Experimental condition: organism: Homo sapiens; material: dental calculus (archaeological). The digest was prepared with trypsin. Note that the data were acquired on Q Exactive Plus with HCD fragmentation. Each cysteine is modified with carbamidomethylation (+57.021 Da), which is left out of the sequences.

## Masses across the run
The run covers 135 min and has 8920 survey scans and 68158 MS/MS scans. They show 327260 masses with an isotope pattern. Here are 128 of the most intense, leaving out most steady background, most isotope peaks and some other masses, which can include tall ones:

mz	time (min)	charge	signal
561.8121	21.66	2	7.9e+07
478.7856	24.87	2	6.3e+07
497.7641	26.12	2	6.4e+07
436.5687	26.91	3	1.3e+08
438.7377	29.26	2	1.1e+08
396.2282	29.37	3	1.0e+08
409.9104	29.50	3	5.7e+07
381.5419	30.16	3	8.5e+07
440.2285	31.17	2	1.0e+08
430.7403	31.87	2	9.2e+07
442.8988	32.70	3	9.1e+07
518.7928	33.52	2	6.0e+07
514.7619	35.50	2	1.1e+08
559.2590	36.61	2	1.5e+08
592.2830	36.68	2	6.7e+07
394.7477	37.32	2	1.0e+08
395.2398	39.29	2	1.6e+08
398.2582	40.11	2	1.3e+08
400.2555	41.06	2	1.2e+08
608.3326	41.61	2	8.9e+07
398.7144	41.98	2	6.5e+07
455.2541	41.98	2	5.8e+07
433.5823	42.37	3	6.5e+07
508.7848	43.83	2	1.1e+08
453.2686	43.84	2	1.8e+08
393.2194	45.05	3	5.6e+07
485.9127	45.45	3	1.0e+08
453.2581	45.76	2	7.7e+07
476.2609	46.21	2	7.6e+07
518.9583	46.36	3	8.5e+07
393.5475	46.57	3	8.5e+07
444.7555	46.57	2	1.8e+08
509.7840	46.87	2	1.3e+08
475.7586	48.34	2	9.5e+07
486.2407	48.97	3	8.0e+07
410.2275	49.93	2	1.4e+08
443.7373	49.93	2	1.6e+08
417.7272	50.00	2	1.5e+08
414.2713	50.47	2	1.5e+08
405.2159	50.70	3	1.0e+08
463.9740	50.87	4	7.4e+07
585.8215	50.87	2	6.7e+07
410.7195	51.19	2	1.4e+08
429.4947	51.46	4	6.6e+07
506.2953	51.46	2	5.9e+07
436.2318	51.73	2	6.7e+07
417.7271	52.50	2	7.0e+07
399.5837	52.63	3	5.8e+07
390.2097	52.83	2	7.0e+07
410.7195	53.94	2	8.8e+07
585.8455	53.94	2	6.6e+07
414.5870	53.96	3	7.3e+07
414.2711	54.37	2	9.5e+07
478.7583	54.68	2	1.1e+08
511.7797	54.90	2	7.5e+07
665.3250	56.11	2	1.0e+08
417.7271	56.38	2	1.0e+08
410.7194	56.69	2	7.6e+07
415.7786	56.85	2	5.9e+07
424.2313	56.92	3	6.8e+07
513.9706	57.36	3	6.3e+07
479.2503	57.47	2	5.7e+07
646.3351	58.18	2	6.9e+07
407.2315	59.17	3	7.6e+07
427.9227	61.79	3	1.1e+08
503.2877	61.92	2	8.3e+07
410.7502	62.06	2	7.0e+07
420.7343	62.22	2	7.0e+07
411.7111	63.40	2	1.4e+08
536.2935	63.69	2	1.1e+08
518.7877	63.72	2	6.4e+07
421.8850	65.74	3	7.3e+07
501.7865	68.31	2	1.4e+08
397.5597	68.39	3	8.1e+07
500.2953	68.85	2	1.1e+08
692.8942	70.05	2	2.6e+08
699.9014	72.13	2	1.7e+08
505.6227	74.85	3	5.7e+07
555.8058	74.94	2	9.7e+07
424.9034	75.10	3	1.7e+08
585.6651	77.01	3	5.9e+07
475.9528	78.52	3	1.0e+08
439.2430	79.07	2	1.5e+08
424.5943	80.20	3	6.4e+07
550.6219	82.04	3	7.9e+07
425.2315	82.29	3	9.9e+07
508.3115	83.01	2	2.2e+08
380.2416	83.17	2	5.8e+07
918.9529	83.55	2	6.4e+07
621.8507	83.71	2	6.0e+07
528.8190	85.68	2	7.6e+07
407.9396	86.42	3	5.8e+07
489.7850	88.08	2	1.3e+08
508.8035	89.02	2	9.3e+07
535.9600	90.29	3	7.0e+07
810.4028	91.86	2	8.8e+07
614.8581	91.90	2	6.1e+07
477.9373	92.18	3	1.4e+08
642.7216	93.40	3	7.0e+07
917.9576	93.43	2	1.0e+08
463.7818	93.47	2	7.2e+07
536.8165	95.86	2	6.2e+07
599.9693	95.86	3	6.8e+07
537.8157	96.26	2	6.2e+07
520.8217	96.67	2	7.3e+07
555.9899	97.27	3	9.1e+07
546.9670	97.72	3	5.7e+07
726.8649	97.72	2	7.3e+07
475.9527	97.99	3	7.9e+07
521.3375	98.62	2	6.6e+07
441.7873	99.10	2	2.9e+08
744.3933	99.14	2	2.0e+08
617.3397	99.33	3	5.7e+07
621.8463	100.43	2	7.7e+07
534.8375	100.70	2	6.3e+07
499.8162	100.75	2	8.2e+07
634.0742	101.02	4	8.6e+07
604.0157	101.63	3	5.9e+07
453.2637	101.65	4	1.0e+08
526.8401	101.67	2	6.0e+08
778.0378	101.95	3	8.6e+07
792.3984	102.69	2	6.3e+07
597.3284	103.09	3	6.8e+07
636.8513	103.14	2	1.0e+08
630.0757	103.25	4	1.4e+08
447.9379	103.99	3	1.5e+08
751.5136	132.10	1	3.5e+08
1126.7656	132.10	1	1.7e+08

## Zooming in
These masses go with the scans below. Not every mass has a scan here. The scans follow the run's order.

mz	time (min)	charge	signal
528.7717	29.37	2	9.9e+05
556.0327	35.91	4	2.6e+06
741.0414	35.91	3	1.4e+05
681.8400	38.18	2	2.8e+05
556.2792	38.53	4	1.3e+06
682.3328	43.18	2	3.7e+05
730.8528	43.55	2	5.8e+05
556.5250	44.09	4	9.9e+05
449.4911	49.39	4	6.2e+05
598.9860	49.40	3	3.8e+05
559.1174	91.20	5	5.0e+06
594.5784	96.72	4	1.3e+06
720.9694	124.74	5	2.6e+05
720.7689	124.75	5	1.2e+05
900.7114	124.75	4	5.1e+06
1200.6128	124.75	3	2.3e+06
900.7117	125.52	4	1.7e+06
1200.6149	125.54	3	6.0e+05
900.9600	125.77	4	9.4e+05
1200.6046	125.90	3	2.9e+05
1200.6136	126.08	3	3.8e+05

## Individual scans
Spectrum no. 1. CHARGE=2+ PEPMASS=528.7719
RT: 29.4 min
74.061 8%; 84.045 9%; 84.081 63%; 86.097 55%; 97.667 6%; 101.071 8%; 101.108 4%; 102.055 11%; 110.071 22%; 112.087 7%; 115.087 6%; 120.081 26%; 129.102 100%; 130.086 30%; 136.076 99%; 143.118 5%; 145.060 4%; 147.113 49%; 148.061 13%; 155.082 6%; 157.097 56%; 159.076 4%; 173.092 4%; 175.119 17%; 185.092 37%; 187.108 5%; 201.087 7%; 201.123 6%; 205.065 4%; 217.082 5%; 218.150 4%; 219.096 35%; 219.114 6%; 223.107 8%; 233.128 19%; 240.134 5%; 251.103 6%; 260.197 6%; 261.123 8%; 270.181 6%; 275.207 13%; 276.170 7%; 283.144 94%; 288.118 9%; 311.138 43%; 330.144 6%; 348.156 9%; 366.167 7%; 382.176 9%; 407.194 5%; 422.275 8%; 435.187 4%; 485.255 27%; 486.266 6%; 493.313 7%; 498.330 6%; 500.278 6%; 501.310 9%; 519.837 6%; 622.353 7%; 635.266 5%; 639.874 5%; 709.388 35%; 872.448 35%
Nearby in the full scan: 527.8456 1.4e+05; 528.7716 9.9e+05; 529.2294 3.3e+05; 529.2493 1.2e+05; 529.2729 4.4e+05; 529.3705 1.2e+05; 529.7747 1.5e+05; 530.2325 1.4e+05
Candidate peptides:
#1 SPYSEAFKK	0.99
Matched peaks: y(1)-H2O at 129.10, imm. Y at 136.08, imm. K-NH3 at 84.08, a(2) at 157.10, y(1) at 147.11, b(2) at 185.09, y(7) at 872.45, y(6) at 709.39, y(1)-NH3 at 130.09, y(8)^2 at 485.26, imm. F at 120.08, y(2) at 275.21, imm. E at 102.06, imm. E-H2O at 84.05, int(SEA) at 288.12, b(3) at 348.16, y(3) at 422.28, y(4) at 493.31, y(5) at 622.35, b(3)-H2O at 330.14, b(6) at 635.27, a(4) at 407.19, b(4) at 435.19, imm. K at 101.11

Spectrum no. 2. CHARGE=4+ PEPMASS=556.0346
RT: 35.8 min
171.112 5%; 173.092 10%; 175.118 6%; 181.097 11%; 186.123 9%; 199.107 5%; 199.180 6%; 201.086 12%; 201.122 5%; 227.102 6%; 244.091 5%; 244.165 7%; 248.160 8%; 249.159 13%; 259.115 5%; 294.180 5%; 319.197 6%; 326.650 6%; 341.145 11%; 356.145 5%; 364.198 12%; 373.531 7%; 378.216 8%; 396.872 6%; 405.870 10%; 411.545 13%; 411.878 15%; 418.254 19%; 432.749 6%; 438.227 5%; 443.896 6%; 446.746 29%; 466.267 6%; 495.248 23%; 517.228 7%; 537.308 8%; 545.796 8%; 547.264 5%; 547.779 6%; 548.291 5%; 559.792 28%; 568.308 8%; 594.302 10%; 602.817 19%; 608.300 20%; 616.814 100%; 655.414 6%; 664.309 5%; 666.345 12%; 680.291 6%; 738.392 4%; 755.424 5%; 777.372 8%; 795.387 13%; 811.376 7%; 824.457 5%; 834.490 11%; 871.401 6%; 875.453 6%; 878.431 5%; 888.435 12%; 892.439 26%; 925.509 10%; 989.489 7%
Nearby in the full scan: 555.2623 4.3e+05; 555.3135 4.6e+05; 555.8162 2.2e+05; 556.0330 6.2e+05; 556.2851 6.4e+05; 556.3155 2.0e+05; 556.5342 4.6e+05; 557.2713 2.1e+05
Candidate peptides:
#1 SRQNLRHPENPPEEAFATK	0.99
Matched peaks: b(10)^2 at 616.81, b(7)^2 at 446.75, b(9)^2 at 559.79, y(8) at 892.44, y(9)^2 at 495.25, b(10)-NH3^2 at 608.30, b(10)^3 M+1 at 411.88, b(10)^3 at 411.55, y(7) at 795.39, y(6) at 666.35, int(EA) at 201.09, int(PEN) at 341.15, int(AT) at 173.09, b(6)^2 at 378.22, y(5) at 537.31, y(2) at 248.16, y(7)-H2O at 777.37, y(9) at 989.49, b(9)^3 at 373.53, int(PE) at 227.10, b(11)^3 at 443.90, y(3) at 319.20, b(7)-NH3 at 875.45, y(4) at 466.27, int(PEE) at 356.15, int(EN) at 244.09, b(15)^2 at 878.43, b(6) at 755.42, int(PE-CO) at 199.11, b(6)-NH3 at 738.39

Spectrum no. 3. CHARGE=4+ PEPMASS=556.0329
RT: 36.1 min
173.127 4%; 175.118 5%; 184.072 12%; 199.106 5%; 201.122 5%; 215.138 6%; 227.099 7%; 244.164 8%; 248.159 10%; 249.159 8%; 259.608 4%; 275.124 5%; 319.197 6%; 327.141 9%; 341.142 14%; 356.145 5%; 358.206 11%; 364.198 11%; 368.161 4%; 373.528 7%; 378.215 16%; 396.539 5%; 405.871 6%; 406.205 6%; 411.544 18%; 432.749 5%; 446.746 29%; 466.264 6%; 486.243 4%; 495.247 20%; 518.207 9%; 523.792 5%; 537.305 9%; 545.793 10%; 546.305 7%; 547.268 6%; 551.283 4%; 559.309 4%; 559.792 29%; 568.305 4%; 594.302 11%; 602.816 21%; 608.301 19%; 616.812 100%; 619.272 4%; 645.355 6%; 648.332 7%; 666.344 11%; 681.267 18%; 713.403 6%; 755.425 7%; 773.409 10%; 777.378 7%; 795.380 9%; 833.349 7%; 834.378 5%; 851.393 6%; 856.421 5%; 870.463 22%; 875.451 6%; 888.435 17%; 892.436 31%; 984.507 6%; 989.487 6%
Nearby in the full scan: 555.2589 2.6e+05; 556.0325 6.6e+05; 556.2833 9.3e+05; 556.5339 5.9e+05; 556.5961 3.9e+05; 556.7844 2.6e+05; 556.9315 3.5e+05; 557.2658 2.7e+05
The same precursor as scan 2 and at about the same time. Shared peaks include scan 2's y(3), y(4), y(5), y(6), y(7), y(8), y(9) and y(9)^2.
Candidate peptides:
#1 SRQNLRHPENPPEEAFATK	0.99
Matched peaks: b(10)^2 at 616.81, y(8) at 892.44, b(7)^2 at 446.75, b(9)^2 at 559.79, y(9)^2 at 495.25, b(10)-NH3^2 at 608.30, b(10)^3 at 411.54, b(6)^2 at 378.22, int(PEN) at 341.14, y(6) at 666.34, y(2) at 248.16, y(5) at 537.31, y(7) at 795.38, b(9)^3 at 373.53, y(7)-H2O at 777.38, y(6)-H2O at 648.33, b(6) at 755.43, y(4) at 466.26, y(9) at 989.49, y(3) at 319.20, b(7)-NH3 at 875.45, int(PEE) at 356.15, b(4) at 486.24, b(9)-NH3^2 at 551.28

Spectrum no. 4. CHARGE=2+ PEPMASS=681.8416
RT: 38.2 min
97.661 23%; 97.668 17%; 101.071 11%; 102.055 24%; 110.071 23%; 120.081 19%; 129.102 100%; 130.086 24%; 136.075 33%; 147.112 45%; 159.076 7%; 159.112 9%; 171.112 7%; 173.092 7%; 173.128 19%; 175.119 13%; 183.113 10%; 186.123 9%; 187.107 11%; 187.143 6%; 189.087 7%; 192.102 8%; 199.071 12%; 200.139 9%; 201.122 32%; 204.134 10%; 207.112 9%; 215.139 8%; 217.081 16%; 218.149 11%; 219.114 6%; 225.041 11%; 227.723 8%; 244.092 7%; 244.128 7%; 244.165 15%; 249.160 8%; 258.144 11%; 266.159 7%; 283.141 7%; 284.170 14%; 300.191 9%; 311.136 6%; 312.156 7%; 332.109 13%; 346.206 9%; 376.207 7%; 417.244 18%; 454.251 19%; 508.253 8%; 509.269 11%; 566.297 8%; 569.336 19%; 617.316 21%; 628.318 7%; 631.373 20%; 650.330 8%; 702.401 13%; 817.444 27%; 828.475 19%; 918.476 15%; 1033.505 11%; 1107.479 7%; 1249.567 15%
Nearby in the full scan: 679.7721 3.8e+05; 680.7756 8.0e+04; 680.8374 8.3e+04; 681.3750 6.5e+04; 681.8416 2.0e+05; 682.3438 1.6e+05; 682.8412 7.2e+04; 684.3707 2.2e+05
Candidate peptides:
#1 ISEDTDATLAQAK	0.99
Matched peaks: y(1)-H2O at 129.10, y(1) at 147.11, b(2) at 201.12, y(8) at 817.44, y(1)-NH3 at 130.09, imm. E at 102.06, y(6) at 631.37, a(2) at 173.13, y(4) at 417.24, y(9) at 918.48, y(12) at 1249.57, y(7) at 702.40, int(SED) at 332.11, y(2) at 218.15, imm. Q at 101.07, y(10) at 1033.51, b(2)-H2O at 183.11, y(3) at 346.21, y(2)-H2O at 200.14, y(10)-H2O^2 at 508.25, b(3)-H2O at 312.16

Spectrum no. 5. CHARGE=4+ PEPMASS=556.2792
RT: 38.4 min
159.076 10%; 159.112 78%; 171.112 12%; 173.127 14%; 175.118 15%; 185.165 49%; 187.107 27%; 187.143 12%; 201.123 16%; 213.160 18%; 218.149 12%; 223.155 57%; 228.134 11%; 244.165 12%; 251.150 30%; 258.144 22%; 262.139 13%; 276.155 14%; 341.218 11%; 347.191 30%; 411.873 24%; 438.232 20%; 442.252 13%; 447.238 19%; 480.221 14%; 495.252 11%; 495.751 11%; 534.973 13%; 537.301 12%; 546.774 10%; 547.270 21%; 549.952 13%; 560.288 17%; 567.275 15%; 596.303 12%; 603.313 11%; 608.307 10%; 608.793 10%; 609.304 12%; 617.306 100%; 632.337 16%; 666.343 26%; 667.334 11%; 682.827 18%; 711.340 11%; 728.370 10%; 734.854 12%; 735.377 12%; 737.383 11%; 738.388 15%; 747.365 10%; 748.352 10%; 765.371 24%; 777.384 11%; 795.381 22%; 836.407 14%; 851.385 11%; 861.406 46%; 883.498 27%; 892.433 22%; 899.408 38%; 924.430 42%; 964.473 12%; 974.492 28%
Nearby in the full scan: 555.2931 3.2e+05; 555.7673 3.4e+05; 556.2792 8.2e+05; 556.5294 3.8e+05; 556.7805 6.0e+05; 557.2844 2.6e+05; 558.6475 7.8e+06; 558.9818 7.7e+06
Candidate peptides:
#1 SRQ(deam)NLRHPENPPEEAFATK	0.20
#2 SRQN(deam)LRHPENPPEEAFATK	0.20
The doubt is over which residue is modified.
Matched peaks for the leading candidate: b(10)^2 at 617.31, y(6) at 666.34, b(10)^3 at 411.87, y(7) at 795.38, y(8) at 892.43, b(7)-H2O^2 at 438.23, b(7)^2 at 447.24, b(9)^2 at 560.29, y(5) at 537.30, y(9)^2 M+1 at 495.75, y(9)^2 at 495.25, b(10)-H2O^2 at 608.31, b(10)-NH3^2 at 608.79

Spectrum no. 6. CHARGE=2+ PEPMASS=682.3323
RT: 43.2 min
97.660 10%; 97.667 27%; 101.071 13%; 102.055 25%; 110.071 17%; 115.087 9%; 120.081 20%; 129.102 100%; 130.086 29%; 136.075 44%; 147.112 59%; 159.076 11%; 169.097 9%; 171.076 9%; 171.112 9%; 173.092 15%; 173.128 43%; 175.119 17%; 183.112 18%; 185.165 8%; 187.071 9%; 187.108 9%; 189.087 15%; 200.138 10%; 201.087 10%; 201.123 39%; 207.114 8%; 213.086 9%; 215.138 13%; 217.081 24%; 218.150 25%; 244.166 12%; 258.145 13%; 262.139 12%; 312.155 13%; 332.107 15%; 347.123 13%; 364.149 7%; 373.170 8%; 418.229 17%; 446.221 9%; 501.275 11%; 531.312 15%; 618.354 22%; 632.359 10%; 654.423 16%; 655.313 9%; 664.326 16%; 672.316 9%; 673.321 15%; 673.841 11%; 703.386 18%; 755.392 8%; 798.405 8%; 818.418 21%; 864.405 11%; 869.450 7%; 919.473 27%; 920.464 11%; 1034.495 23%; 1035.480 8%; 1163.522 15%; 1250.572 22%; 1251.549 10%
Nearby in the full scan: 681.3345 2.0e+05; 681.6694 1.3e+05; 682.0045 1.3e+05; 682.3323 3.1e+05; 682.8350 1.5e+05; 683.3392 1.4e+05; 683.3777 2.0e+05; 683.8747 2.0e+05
Relative to scan 4, the neutral mass is about 0.98 Da heavier. Recurring here: that scan's b(2), y(1) and y(2). Moved by the same mass: scan 4's y(4) to 418.23, y(6) to 632.36, y(7) to 703.39, y(8) to 818.42, y(9) to 919.47.
Candidate peptides:
#1 ISEDTDATLAQ(deam)AK	0.98
Matched peaks: y(1)-H2O at 129.10, y(1) at 147.11, a(2) at 173.13, b(2) at 201.12, y(1)-NH3 at 130.09, y(9) at 919.47, y(2) at 218.15, imm. E at 102.06, y(10) at 1034.50, y(12) at 1250.57, y(8) at 818.42, b(2)-H2O at 183.11, y(7) at 703.39, y(4) at 418.23, int(SED) at 332.11, y(5) at 531.31, p-H2O^2 at 673.32, b(3)-H2O at 312.16, y(6) at 632.36, y(2)-H2O at 200.14

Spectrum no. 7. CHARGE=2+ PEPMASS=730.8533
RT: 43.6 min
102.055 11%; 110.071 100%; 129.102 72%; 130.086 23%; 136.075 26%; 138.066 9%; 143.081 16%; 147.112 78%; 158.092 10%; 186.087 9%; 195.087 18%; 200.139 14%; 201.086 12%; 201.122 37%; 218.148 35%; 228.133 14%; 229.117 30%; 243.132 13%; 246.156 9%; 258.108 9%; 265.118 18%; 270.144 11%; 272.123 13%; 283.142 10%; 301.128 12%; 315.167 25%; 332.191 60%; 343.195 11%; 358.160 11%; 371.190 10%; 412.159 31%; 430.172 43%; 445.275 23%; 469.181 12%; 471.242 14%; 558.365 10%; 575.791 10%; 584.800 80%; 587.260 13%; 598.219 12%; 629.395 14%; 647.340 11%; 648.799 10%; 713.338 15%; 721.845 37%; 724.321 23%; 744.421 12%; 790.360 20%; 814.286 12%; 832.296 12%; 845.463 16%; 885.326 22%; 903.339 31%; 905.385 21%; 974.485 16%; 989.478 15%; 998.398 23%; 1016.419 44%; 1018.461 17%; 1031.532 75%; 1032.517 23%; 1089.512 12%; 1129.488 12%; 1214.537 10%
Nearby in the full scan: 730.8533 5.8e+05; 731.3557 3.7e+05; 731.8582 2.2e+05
Candidate peptides:
#1 EYHGETDALINAK	0.99
Matched peaks: imm. H at 110.07, y(11)^2 at 584.80, y(1) at 147.11, y(10) at 1031.53, y(1)-H2O at 129.10, y(3) at 332.19, b(9) at 1016.42, b(3) at 430.17, y(2)-NH3 at 201.12, p-H2O^2 at 721.85, y(2) at 218.15, b(3)-H2O at 412.16, b(8) at 903.34, imm. Y at 136.08, y(3)-NH3 at 315.17, y(4) at 445.28, y(1)-NH3 at 130.09, b(8)-H2O at 885.33, a(2) at 265.12, int(HG) at 195.09, y(8) at 845.46, int(IN) at 228.13, y(6) at 629.40, y(2)-H2O at 200.14, b(7) at 832.30, int(YH) at 301.13, y(7) at 744.42, b(7)-H2O at 814.29, b(5)-H2O at 598.22, b(4)-H2O at 469.18, a(1) at 102.06, y(11)-H2O^2 at 575.79, b(12)-H2O^2 at 648.80, y(5) at 558.37, int(NA-CO) at 158.09, int(NA) at 186.09

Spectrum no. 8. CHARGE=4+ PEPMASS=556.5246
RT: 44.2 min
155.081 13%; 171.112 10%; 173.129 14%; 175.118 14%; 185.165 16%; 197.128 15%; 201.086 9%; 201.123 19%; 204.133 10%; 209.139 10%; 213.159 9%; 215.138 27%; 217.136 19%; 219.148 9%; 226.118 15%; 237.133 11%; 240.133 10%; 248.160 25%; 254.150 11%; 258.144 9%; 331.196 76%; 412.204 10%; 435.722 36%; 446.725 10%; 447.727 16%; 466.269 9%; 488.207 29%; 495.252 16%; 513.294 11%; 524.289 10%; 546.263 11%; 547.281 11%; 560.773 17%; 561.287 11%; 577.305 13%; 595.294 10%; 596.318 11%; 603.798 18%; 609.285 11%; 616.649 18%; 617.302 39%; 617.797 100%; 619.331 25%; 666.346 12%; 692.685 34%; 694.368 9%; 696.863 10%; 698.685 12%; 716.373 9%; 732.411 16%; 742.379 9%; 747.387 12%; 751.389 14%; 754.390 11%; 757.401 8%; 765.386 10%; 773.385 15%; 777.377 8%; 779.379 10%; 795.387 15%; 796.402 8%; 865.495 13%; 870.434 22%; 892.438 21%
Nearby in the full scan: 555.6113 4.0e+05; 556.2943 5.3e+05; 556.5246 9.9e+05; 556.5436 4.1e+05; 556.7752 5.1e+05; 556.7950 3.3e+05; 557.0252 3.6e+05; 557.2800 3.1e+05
Compared with scan 2, the neutral mass is about 1.96 Da heavier. Recurring here: that scan's y(2), y(4), y(6), y(7), y(8) and y(9)^2. Shifted by that mass, divided by the ion's charge: that scan's b(6) to 757.40, b(7)^2 to 447.73, b(9)^2 to 560.77, b(10)^2 to 617.80, b(10)^3 to 412.20.
Candidate peptides:
#1 SRQ(deam)N(deam)LRHPENPPEEAFATK	0.95
Matched peaks: b(10)^2 at 617.80, b(4) at 488.21, y(2) at 248.16, y(8) at 892.44, b(9)^2 at 560.77, b(7)^2 at 447.73, y(9)^2 at 495.25, y(7) at 795.39, y(6) at 666.35, b(10)-NH3^2 at 609.29, b(10)^3 at 412.20, b(13)^2 at 779.38, y(8)^2 at 446.73, y(4) at 466.27, b(6) at 757.40, y(7)-H2O at 777.38

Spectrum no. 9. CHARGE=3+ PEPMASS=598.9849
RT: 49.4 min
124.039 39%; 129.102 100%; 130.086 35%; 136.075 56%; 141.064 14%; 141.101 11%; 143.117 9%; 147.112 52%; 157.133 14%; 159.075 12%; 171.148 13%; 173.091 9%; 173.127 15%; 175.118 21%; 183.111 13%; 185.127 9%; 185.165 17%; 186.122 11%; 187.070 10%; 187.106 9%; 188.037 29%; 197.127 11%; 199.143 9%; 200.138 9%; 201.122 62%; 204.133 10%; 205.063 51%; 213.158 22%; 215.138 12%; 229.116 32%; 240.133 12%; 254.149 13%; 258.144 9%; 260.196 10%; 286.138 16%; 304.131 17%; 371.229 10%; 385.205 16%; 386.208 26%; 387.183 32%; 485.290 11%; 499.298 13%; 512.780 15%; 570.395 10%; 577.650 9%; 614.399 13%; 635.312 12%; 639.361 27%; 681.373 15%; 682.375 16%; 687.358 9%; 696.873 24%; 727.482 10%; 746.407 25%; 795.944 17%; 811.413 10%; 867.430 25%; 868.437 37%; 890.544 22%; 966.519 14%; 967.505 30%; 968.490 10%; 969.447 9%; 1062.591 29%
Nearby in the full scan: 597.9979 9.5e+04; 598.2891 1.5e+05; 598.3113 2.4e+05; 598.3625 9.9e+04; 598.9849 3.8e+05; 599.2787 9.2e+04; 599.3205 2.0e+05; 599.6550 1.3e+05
Candidate peptides:
#1 GM(ox)VVN(deam)SKGDYITRPIK	0.99
Matched peaks: y(1)-H2O at 129.10, imm. Y at 136.08, y(1) at 147.11, b(2) at 205.06, y(1)-NH3 at 130.09, y(9) at 1062.59, y(11)^2 at 639.36, y(13)^2 at 746.41, y(12)^2 at 696.87, y(7) at 890.54, y(14)^2 at 795.94, b(3) at 304.13, b(2)-CH4SO at 141.06, y(5) at 614.40, b(3)-CH4SO at 240.13, y(6) at 727.48, y(2) at 260.20, p-CH4SO^3 at 577.65

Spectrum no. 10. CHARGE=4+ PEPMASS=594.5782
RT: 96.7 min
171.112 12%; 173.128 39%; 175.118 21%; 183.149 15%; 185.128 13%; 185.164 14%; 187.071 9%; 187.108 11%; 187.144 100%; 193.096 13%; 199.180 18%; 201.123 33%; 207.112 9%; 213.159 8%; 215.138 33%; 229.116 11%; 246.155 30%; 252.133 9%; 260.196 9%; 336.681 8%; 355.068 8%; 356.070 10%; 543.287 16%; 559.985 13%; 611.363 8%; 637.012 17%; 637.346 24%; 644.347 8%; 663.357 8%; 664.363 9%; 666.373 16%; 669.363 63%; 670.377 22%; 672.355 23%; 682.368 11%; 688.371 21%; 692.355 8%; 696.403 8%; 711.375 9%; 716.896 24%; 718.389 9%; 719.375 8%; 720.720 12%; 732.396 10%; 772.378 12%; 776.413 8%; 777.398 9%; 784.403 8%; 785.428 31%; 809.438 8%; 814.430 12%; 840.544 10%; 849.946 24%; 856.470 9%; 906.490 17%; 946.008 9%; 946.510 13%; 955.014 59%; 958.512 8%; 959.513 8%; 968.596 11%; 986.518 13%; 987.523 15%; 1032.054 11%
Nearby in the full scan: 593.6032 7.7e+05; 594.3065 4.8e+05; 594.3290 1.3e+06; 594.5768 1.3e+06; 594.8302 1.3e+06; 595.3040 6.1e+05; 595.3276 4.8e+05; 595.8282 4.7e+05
Candidate peptides:
#1 TIPGPPIEHTFTRLGLTPAEAR at M+1	0.99
Matched peaks: a(2) at 187.14, y(18)^3 at 669.36, y(17)^2 at 955.01, b(2) at 215.14, y(14)^2 at 785.43, y(2) at 246.16, y(15)^2 at 849.95, y(17)^3 M+1 at 637.35, y(13)^2 at 716.90, y(1) at 175.12, y(19)^3 at 688.37, y(17)^3 at 637.01, y(16)^2 at 906.49, y(5) at 543.29, y(12)^2 at 666.37, y(17)-NH3^2 at 946.51, y(20)^3 at 720.72, int(LG) at 171.11, y(19)^2 at 1032.05, y(17)-H2O^2 at 946.01, int(PGP) at 252.13, b(15)^2 at 809.44, y(14)-H2O^2 at 776.41

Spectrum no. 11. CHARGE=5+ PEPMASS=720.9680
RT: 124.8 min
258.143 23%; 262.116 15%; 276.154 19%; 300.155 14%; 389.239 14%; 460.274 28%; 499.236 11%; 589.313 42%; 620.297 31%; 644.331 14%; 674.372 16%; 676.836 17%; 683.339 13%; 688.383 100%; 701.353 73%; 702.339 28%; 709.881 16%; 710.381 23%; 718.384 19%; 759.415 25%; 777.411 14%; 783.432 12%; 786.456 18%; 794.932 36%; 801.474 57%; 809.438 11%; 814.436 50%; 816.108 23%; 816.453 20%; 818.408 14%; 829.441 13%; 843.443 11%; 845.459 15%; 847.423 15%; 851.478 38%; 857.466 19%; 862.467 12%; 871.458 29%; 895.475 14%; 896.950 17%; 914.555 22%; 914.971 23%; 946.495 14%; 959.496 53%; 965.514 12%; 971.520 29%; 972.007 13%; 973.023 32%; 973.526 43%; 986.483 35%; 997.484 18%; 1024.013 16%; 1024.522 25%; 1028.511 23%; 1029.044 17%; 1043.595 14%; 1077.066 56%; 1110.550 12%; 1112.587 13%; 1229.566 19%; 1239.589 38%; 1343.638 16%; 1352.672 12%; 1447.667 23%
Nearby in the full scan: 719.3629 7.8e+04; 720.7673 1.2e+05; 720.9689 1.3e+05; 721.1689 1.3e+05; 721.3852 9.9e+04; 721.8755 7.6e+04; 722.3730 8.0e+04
Candidate peptides:
#1 ERGLSTGLGDEGGFAPNLDSNREALELIVEAIEK at M+1	0.98
Matched peaks: y(6) at 688.38, b(7) at 701.35, y(7) at 801.47, y(19)^2 at 1077.07, b(8) at 814.44, y(5) at 589.31, b(10) at 986.48, b(9) at 871.46, y(17)^2 at 971.52, y(4) at 460.27, b(15) at 1447.67, y(16)^2 at 914.97, y(2)-H2O at 258.14, y(8) at 914.56, b(13) at 1229.57, y(2) at 276.15, y(15)^2 at 857.47, y(19)^3 at 718.38, b(26)^2 at 1343.64, int(GGF) at 262.12, int(VEA) at 300.16, y(9) at 1043.60, b(6) at 644.33, y(3) at 389.24, b(7)-H2O at 683.34, y(20)^2 at 1112.59

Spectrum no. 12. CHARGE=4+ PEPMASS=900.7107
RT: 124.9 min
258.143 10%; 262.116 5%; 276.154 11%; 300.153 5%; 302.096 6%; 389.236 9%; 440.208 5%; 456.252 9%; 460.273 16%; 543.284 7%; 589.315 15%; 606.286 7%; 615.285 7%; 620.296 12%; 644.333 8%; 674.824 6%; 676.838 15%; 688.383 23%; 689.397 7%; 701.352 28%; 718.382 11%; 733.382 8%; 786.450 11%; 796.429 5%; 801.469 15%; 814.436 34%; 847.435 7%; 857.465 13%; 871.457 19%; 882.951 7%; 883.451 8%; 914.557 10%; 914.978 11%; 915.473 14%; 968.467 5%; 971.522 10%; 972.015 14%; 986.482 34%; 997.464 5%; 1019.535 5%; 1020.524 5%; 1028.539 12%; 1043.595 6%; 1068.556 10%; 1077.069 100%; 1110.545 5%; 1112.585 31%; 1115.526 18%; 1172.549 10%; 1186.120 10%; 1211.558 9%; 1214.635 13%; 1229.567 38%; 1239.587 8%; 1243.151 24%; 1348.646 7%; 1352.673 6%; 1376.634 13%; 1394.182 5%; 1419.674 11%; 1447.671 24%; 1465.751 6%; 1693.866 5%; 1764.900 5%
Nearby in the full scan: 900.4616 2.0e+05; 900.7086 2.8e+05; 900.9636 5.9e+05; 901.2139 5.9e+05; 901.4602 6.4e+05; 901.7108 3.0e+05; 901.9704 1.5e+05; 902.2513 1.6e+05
Candidate peptides:
#1 ERGLSTGLGDEGGFAPNLDSNREALELIVEAIEK	0.99
Matched peaks: y(19)^2 at 1077.07, b(13) at 1229.57, b(8) at 814.44, b(10) at 986.48, y(20)^2 at 1112.59, b(7) at 701.35, y(23)^2 at 1243.15, b(15) at 1447.67, y(6) at 688.38, b(9) at 871.46, b(11) at 1115.53, y(4) at 460.27, y(7) at 801.47, y(5) at 589.32, y(16)^2 M+1 at 915.47, y(17)^2 M+1 at 972.02, y(22)^2 at 1214.64, b(14) at 1376.63, y(15)^2 at 857.47, y(18)^2 at 1028.54, y(19)^3 at 718.38, y(2) at 276.15, y(16)^2 at 914.98, a(15) at 1419.67, y(17)^2 at 971.52, y(19)-NH3^2 at 1068.56, y(21)^2 at 1186.12, y(2)-H2O at 258.14, b(12) at 1172.55, y(8) at 914.56, b(4) at 456.25, y(3) at 389.24, b(13)-H2O at 1211.56, b(6) at 644.33, b(5) at 543.28, b(13)-H2O^2 at 606.29, b(13)^2 at 615.29, a(14) at 1348.65, y(9) at 1043.60, int(GDE) at 302.10, int(GGF) at 262.12, b(10)-H2O at 968.47, y(18)-H2O^2 at 1019.54, int(PNLD) at 440.21, int(VEA) at 300.15, b(8)-H2O at 796.43

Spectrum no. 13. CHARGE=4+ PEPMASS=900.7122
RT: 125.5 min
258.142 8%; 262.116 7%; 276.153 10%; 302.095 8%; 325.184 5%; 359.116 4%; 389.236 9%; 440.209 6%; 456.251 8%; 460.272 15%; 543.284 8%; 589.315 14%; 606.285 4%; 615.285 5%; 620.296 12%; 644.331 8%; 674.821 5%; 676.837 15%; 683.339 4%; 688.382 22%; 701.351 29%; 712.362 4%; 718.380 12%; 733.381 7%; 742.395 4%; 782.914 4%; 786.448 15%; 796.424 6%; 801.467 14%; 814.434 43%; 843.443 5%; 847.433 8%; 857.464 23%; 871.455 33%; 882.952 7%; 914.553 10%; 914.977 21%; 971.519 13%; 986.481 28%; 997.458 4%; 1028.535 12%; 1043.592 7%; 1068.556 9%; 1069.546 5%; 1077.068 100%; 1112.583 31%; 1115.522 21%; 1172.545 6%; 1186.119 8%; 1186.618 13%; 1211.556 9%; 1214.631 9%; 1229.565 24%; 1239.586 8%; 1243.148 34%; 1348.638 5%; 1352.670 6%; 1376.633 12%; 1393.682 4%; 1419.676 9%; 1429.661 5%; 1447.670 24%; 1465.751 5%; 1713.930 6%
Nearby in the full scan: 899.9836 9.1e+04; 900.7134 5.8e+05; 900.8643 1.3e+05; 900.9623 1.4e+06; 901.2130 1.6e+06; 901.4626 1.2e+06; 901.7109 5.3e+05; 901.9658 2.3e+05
The same precursor as scan 12. Shared peaks include scan 12's y(17)^2, y(18)^2, y(19)^2, y(19)^3, y(20)^2, y(21)^2, y(22)^2 and y(23)^2.
Candidate peptides:
#1 ERGLSTGLGDEGGFAPNLDSNREALELIVEAIEK	0.99
Matched peaks: y(19)^2 at 1077.07, b(8) at 814.43, y(23)^2 at 1243.15, b(9) at 871.46, y(20)^2 at 1112.58, b(7) at 701.35, b(10) at 986.48, b(15) at 1447.67, b(13) at 1229.57, y(15)^2 at 857.46, y(6) at 688.38, b(11) at 1115.52, y(16)^2 at 914.98, y(4) at 460.27, y(7) at 801.47, y(5) at 589.32, y(21)^2 M+1 at 1186.62, y(17)^2 at 971.52, b(14) at 1376.63, y(18)^2 at 1028.54, y(19)^3 at 718.38, y(2) at 276.15, y(8) at 914.55, y(22)^2 at 1214.63, y(19)-NH3^2 at 1068.56, y(3) at 389.24, a(15) at 1419.68, b(13)-H2O at 1211.56, int(GDE) at 302.10, b(4) at 456.25, y(21)^2 at 1186.12, b(6) at 644.33, y(2)-H2O at 258.14, b(5) at 543.28, int(GGF) at 262.12, y(9) at 1043.59, y(15) at 1713.93, b(12) at 1172.55, int(PNLD) at 440.21, b(8)-H2O at 796.42, a(14) at 1348.64, int(PNL) at 325.18, b(15)-H2O at 1429.66, b(13)^2 at 615.29, b(13)-H2O^2 at 606.29, b(7)-H2O at 683.34, y(26)^2 at 1393.68, int(GDEG) at 359.12

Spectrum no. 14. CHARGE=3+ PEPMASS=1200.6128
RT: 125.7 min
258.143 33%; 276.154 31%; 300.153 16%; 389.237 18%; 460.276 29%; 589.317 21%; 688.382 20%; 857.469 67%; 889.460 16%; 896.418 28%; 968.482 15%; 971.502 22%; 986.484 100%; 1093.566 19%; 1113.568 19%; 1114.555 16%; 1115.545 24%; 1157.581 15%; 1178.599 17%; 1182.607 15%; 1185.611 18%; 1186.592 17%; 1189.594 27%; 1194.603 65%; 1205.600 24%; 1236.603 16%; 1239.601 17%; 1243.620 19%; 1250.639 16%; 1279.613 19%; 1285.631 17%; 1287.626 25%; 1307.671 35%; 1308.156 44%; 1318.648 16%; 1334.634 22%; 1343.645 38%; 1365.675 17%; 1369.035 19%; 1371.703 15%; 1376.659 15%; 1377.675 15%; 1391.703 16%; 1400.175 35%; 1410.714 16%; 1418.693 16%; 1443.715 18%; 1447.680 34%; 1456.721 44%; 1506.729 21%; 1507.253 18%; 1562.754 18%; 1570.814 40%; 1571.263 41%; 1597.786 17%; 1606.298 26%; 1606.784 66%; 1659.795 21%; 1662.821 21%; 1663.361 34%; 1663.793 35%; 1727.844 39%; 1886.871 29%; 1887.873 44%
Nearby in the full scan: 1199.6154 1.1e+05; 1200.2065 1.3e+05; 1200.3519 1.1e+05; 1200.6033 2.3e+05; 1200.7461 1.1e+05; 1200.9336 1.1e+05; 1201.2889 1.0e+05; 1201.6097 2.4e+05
Same neutral mass as scan 12, in a different charge state. The peaks in common include that scan's b(14), b(15), y(2), y(3), y(4), y(5), y(6) and y(15)^2.
Candidate peptides:
#1 ERGLSTGLGDEGGFAPNLDSNREALELIVEAIEK	0.90
Matched peaks: b(10) at 986.48, y(15)^2 at 857.47, p-H2O^3 at 1194.60, b(28)^2 at 1456.72, b(19) M+1 at 1887.87, b(26)^2 at 1343.65, y(24)^2 at 1307.67, b(27)^2 at 1400.18, b(15) at 1447.68, y(2)-H2O at 258.14, y(2) at 276.15, b(19) at 1886.87, y(4) at 460.28, b(31)^2 at 1606.30, b(11) at 1115.55, b(26)-H2O^2 at 1334.63, y(5) at 589.32, b(32)^2 at 1662.82, y(6) at 688.38, y(3) at 389.24, b(31)-NH3^2 at 1597.79, int(VEA) at 300.15, b(10)-H2O at 968.48, b(14) at 1376.66

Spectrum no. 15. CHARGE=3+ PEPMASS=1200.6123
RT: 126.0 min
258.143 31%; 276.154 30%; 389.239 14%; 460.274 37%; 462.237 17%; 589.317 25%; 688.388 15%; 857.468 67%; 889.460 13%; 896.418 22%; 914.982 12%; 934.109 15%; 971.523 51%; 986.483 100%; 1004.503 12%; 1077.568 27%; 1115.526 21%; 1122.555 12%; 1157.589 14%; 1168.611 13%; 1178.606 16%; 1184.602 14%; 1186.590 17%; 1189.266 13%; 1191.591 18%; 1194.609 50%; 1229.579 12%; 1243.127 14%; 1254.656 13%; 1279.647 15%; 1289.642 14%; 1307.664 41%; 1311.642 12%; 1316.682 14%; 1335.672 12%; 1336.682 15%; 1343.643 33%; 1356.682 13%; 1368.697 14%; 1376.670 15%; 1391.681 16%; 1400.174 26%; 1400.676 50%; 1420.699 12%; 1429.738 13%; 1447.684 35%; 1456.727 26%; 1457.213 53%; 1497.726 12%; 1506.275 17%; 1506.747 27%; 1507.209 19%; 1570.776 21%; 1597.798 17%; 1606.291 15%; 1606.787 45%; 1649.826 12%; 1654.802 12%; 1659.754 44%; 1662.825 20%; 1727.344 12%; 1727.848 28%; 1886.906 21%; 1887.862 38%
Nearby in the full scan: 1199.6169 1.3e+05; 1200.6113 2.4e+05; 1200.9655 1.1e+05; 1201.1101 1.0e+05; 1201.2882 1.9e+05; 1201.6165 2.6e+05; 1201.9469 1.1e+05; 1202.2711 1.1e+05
The same neutral mass as scan 12, at another charge. Recurring here: scan 12's y(3), y(4), y(5), y(6), y(15)^2, y(16)^2, y(17)^2 and y(23)^2.
Candidate peptides:
#1 ERGLSTGLGDEGGFAPNLDSNREALELIVEAIEK	0.99
Matched peaks: b(10) at 986.48, y(15)^2 at 857.47, y(17)^2 at 971.52, p-H2O^3 at 1194.61, b(27)^2 M+1 at 1400.68, b(31)^2 M+1 at 1606.79, y(24)^2 at 1307.66, y(4) at 460.27, b(15) at 1447.68, b(26)^2 at 1343.64, y(2)-H2O at 258.14, y(2) at 276.15, b(33)^2 M+1 at 1727.85, b(27)^2 at 1400.17, b(28)^2 at 1456.73, y(5) at 589.32, b(30)^2 at 1570.78, b(19) at 1886.91, b(11) at 1115.53, b(32)^2 at 1662.83, b(29)^2 at 1506.28, b(31)-NH3^2 at 1597.80, b(27)-NH3^2 at 1391.68, y(6) at 688.39, b(31)^2 at 1606.29, y(3) at 389.24, y(33)^3 at 1157.59, y(23)^2 at 1243.13, y(25)-NH3^2 at 1356.68, b(29)-NH3^2 at 1497.73, b(13) at 1229.58, b(22)^2 at 1122.56, b(33)^2 at 1727.34, y(16)^2 at 914.98

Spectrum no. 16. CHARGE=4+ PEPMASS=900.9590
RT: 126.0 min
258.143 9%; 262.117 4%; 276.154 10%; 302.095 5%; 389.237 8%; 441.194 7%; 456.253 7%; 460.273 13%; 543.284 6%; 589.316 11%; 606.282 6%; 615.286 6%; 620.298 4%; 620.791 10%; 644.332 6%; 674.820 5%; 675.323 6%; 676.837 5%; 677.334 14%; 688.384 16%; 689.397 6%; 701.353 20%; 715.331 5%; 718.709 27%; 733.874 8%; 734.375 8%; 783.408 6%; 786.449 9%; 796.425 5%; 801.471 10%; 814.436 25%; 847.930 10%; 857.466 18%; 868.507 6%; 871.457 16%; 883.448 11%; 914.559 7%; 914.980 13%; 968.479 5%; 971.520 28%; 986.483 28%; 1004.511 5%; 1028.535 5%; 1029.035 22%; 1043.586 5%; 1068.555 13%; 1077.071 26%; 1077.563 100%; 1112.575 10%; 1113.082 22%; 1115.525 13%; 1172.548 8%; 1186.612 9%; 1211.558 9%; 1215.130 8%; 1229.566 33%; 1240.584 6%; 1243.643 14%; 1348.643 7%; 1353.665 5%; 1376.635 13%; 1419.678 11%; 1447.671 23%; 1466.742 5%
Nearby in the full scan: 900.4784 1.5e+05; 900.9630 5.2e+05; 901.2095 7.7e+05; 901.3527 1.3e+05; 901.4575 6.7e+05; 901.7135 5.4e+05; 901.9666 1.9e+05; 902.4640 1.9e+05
Relative to scan 13, this peptide measures about 0.99 Da heavier. Shared peaks include scan 13's y(4), y(5), y(6), y(7), y(9), y(15)^2, y(16)^2 and y(17)^2. Moved by the same mass, divided by the ion's charge: that scan's y(18)^2 to 1029.04, y(19)^2 to 1077.56, y(19)^3 to 718.71, y(20)^2 to 1113.08, y(21)^2 to 1186.61.
Candidate peptides:
#1 ERGLSTGLGDEGGFAPN(deam)LDSNREALELIVEAIEK	0.98
Matched peaks: y(19)^2 at 1077.56, b(13) at 1229.57, y(17)^2 at 971.52, b(10) at 986.48, y(19)^3 at 718.71, b(8) at 814.44, b(15) at 1447.67, y(18)^2 at 1029.04, y(20)^2 at 1113.08, b(7) at 701.35, y(15)^2 at 857.47, y(6) at 688.38, b(9) at 871.46, y(23)^2 at 1243.64, y(16)^2 at 914.98, y(19)-H2O^2 at 1068.56, b(11) at 1115.53, y(4) at 460.27, b(14) at 1376.64, a(15) at 1419.68, y(5) at 589.32, y(2) at 276.15, y(7) at 801.47, y(2)-H2O at 258.14, y(21)^2 at 1186.61, b(13)-H2O at 1211.56, y(22)^2 at 1215.13, y(3) at 389.24, b(12) at 1172.55, b(4) at 456.25, int(PN(deam)LD) at 441.19, a(14) at 1348.64, b(13)-H2O^2 at 606.28, b(13)^2 at 615.29, b(5) at 543.28, b(6) at 644.33, y(9) at 1043.59, b(10)-H2O at 968.48, b(8)-H2O at 796.43, int(GDE) at 302.10, b(15)-H2O^2 at 715.33, int(GGF) at 262.12

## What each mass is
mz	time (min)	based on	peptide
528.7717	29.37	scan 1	SPYSEAFKK
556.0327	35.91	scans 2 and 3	SRQNLRHPENPPEEAFATK
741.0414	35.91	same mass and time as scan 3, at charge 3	SRQNLRHPENPPEEAFATK
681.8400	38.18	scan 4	ISEDTDATLAQAK
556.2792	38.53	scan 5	SRQ(deam)NLRHPENPPEEAFATK (only a guess)
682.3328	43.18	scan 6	ISEDTDATLAQ(deam)AK
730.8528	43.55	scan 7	EYHGETDALINAK
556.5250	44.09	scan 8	SRQ(deam)N(deam)LRHPENPPEEAFATK
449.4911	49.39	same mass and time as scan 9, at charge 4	GM(ox)VVN(deam)SKGDYITRPIK
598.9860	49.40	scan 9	GM(ox)VVN(deam)SKGDYITRPIK
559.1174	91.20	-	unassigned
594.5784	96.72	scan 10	TIPGPPIEHTFTRLGLTPAEAR at M+1
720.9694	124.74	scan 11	ERGLSTGLGDEGGFAPNLDSNREALELIVEAIEK at M+1
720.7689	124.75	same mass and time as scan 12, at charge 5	ERGLSTGLGDEGGFAPNLDSNREALELIVEAIEK
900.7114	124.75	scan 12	ERGLSTGLGDEGGFAPNLDSNREALELIVEAIEK
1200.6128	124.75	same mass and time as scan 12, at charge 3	ERGLSTGLGDEGGFAPNLDSNREALELIVEAIEK
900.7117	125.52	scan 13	ERGLSTGLGDEGGFAPNLDSNREALELIVEAIEK
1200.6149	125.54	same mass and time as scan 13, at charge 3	ERGLSTGLGDEGGFAPNLDSNREALELIVEAIEK
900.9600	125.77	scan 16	ERGLSTGLGDEGGFAPN(deam)LDSNREALELIVEAIEK
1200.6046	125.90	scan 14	ERGLSTGLGDEGGFAPNLDSNREALELIVEAIEK
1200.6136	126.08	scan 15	ERGLSTGLGDEGGFAPNLDSNREALELIVEAIEK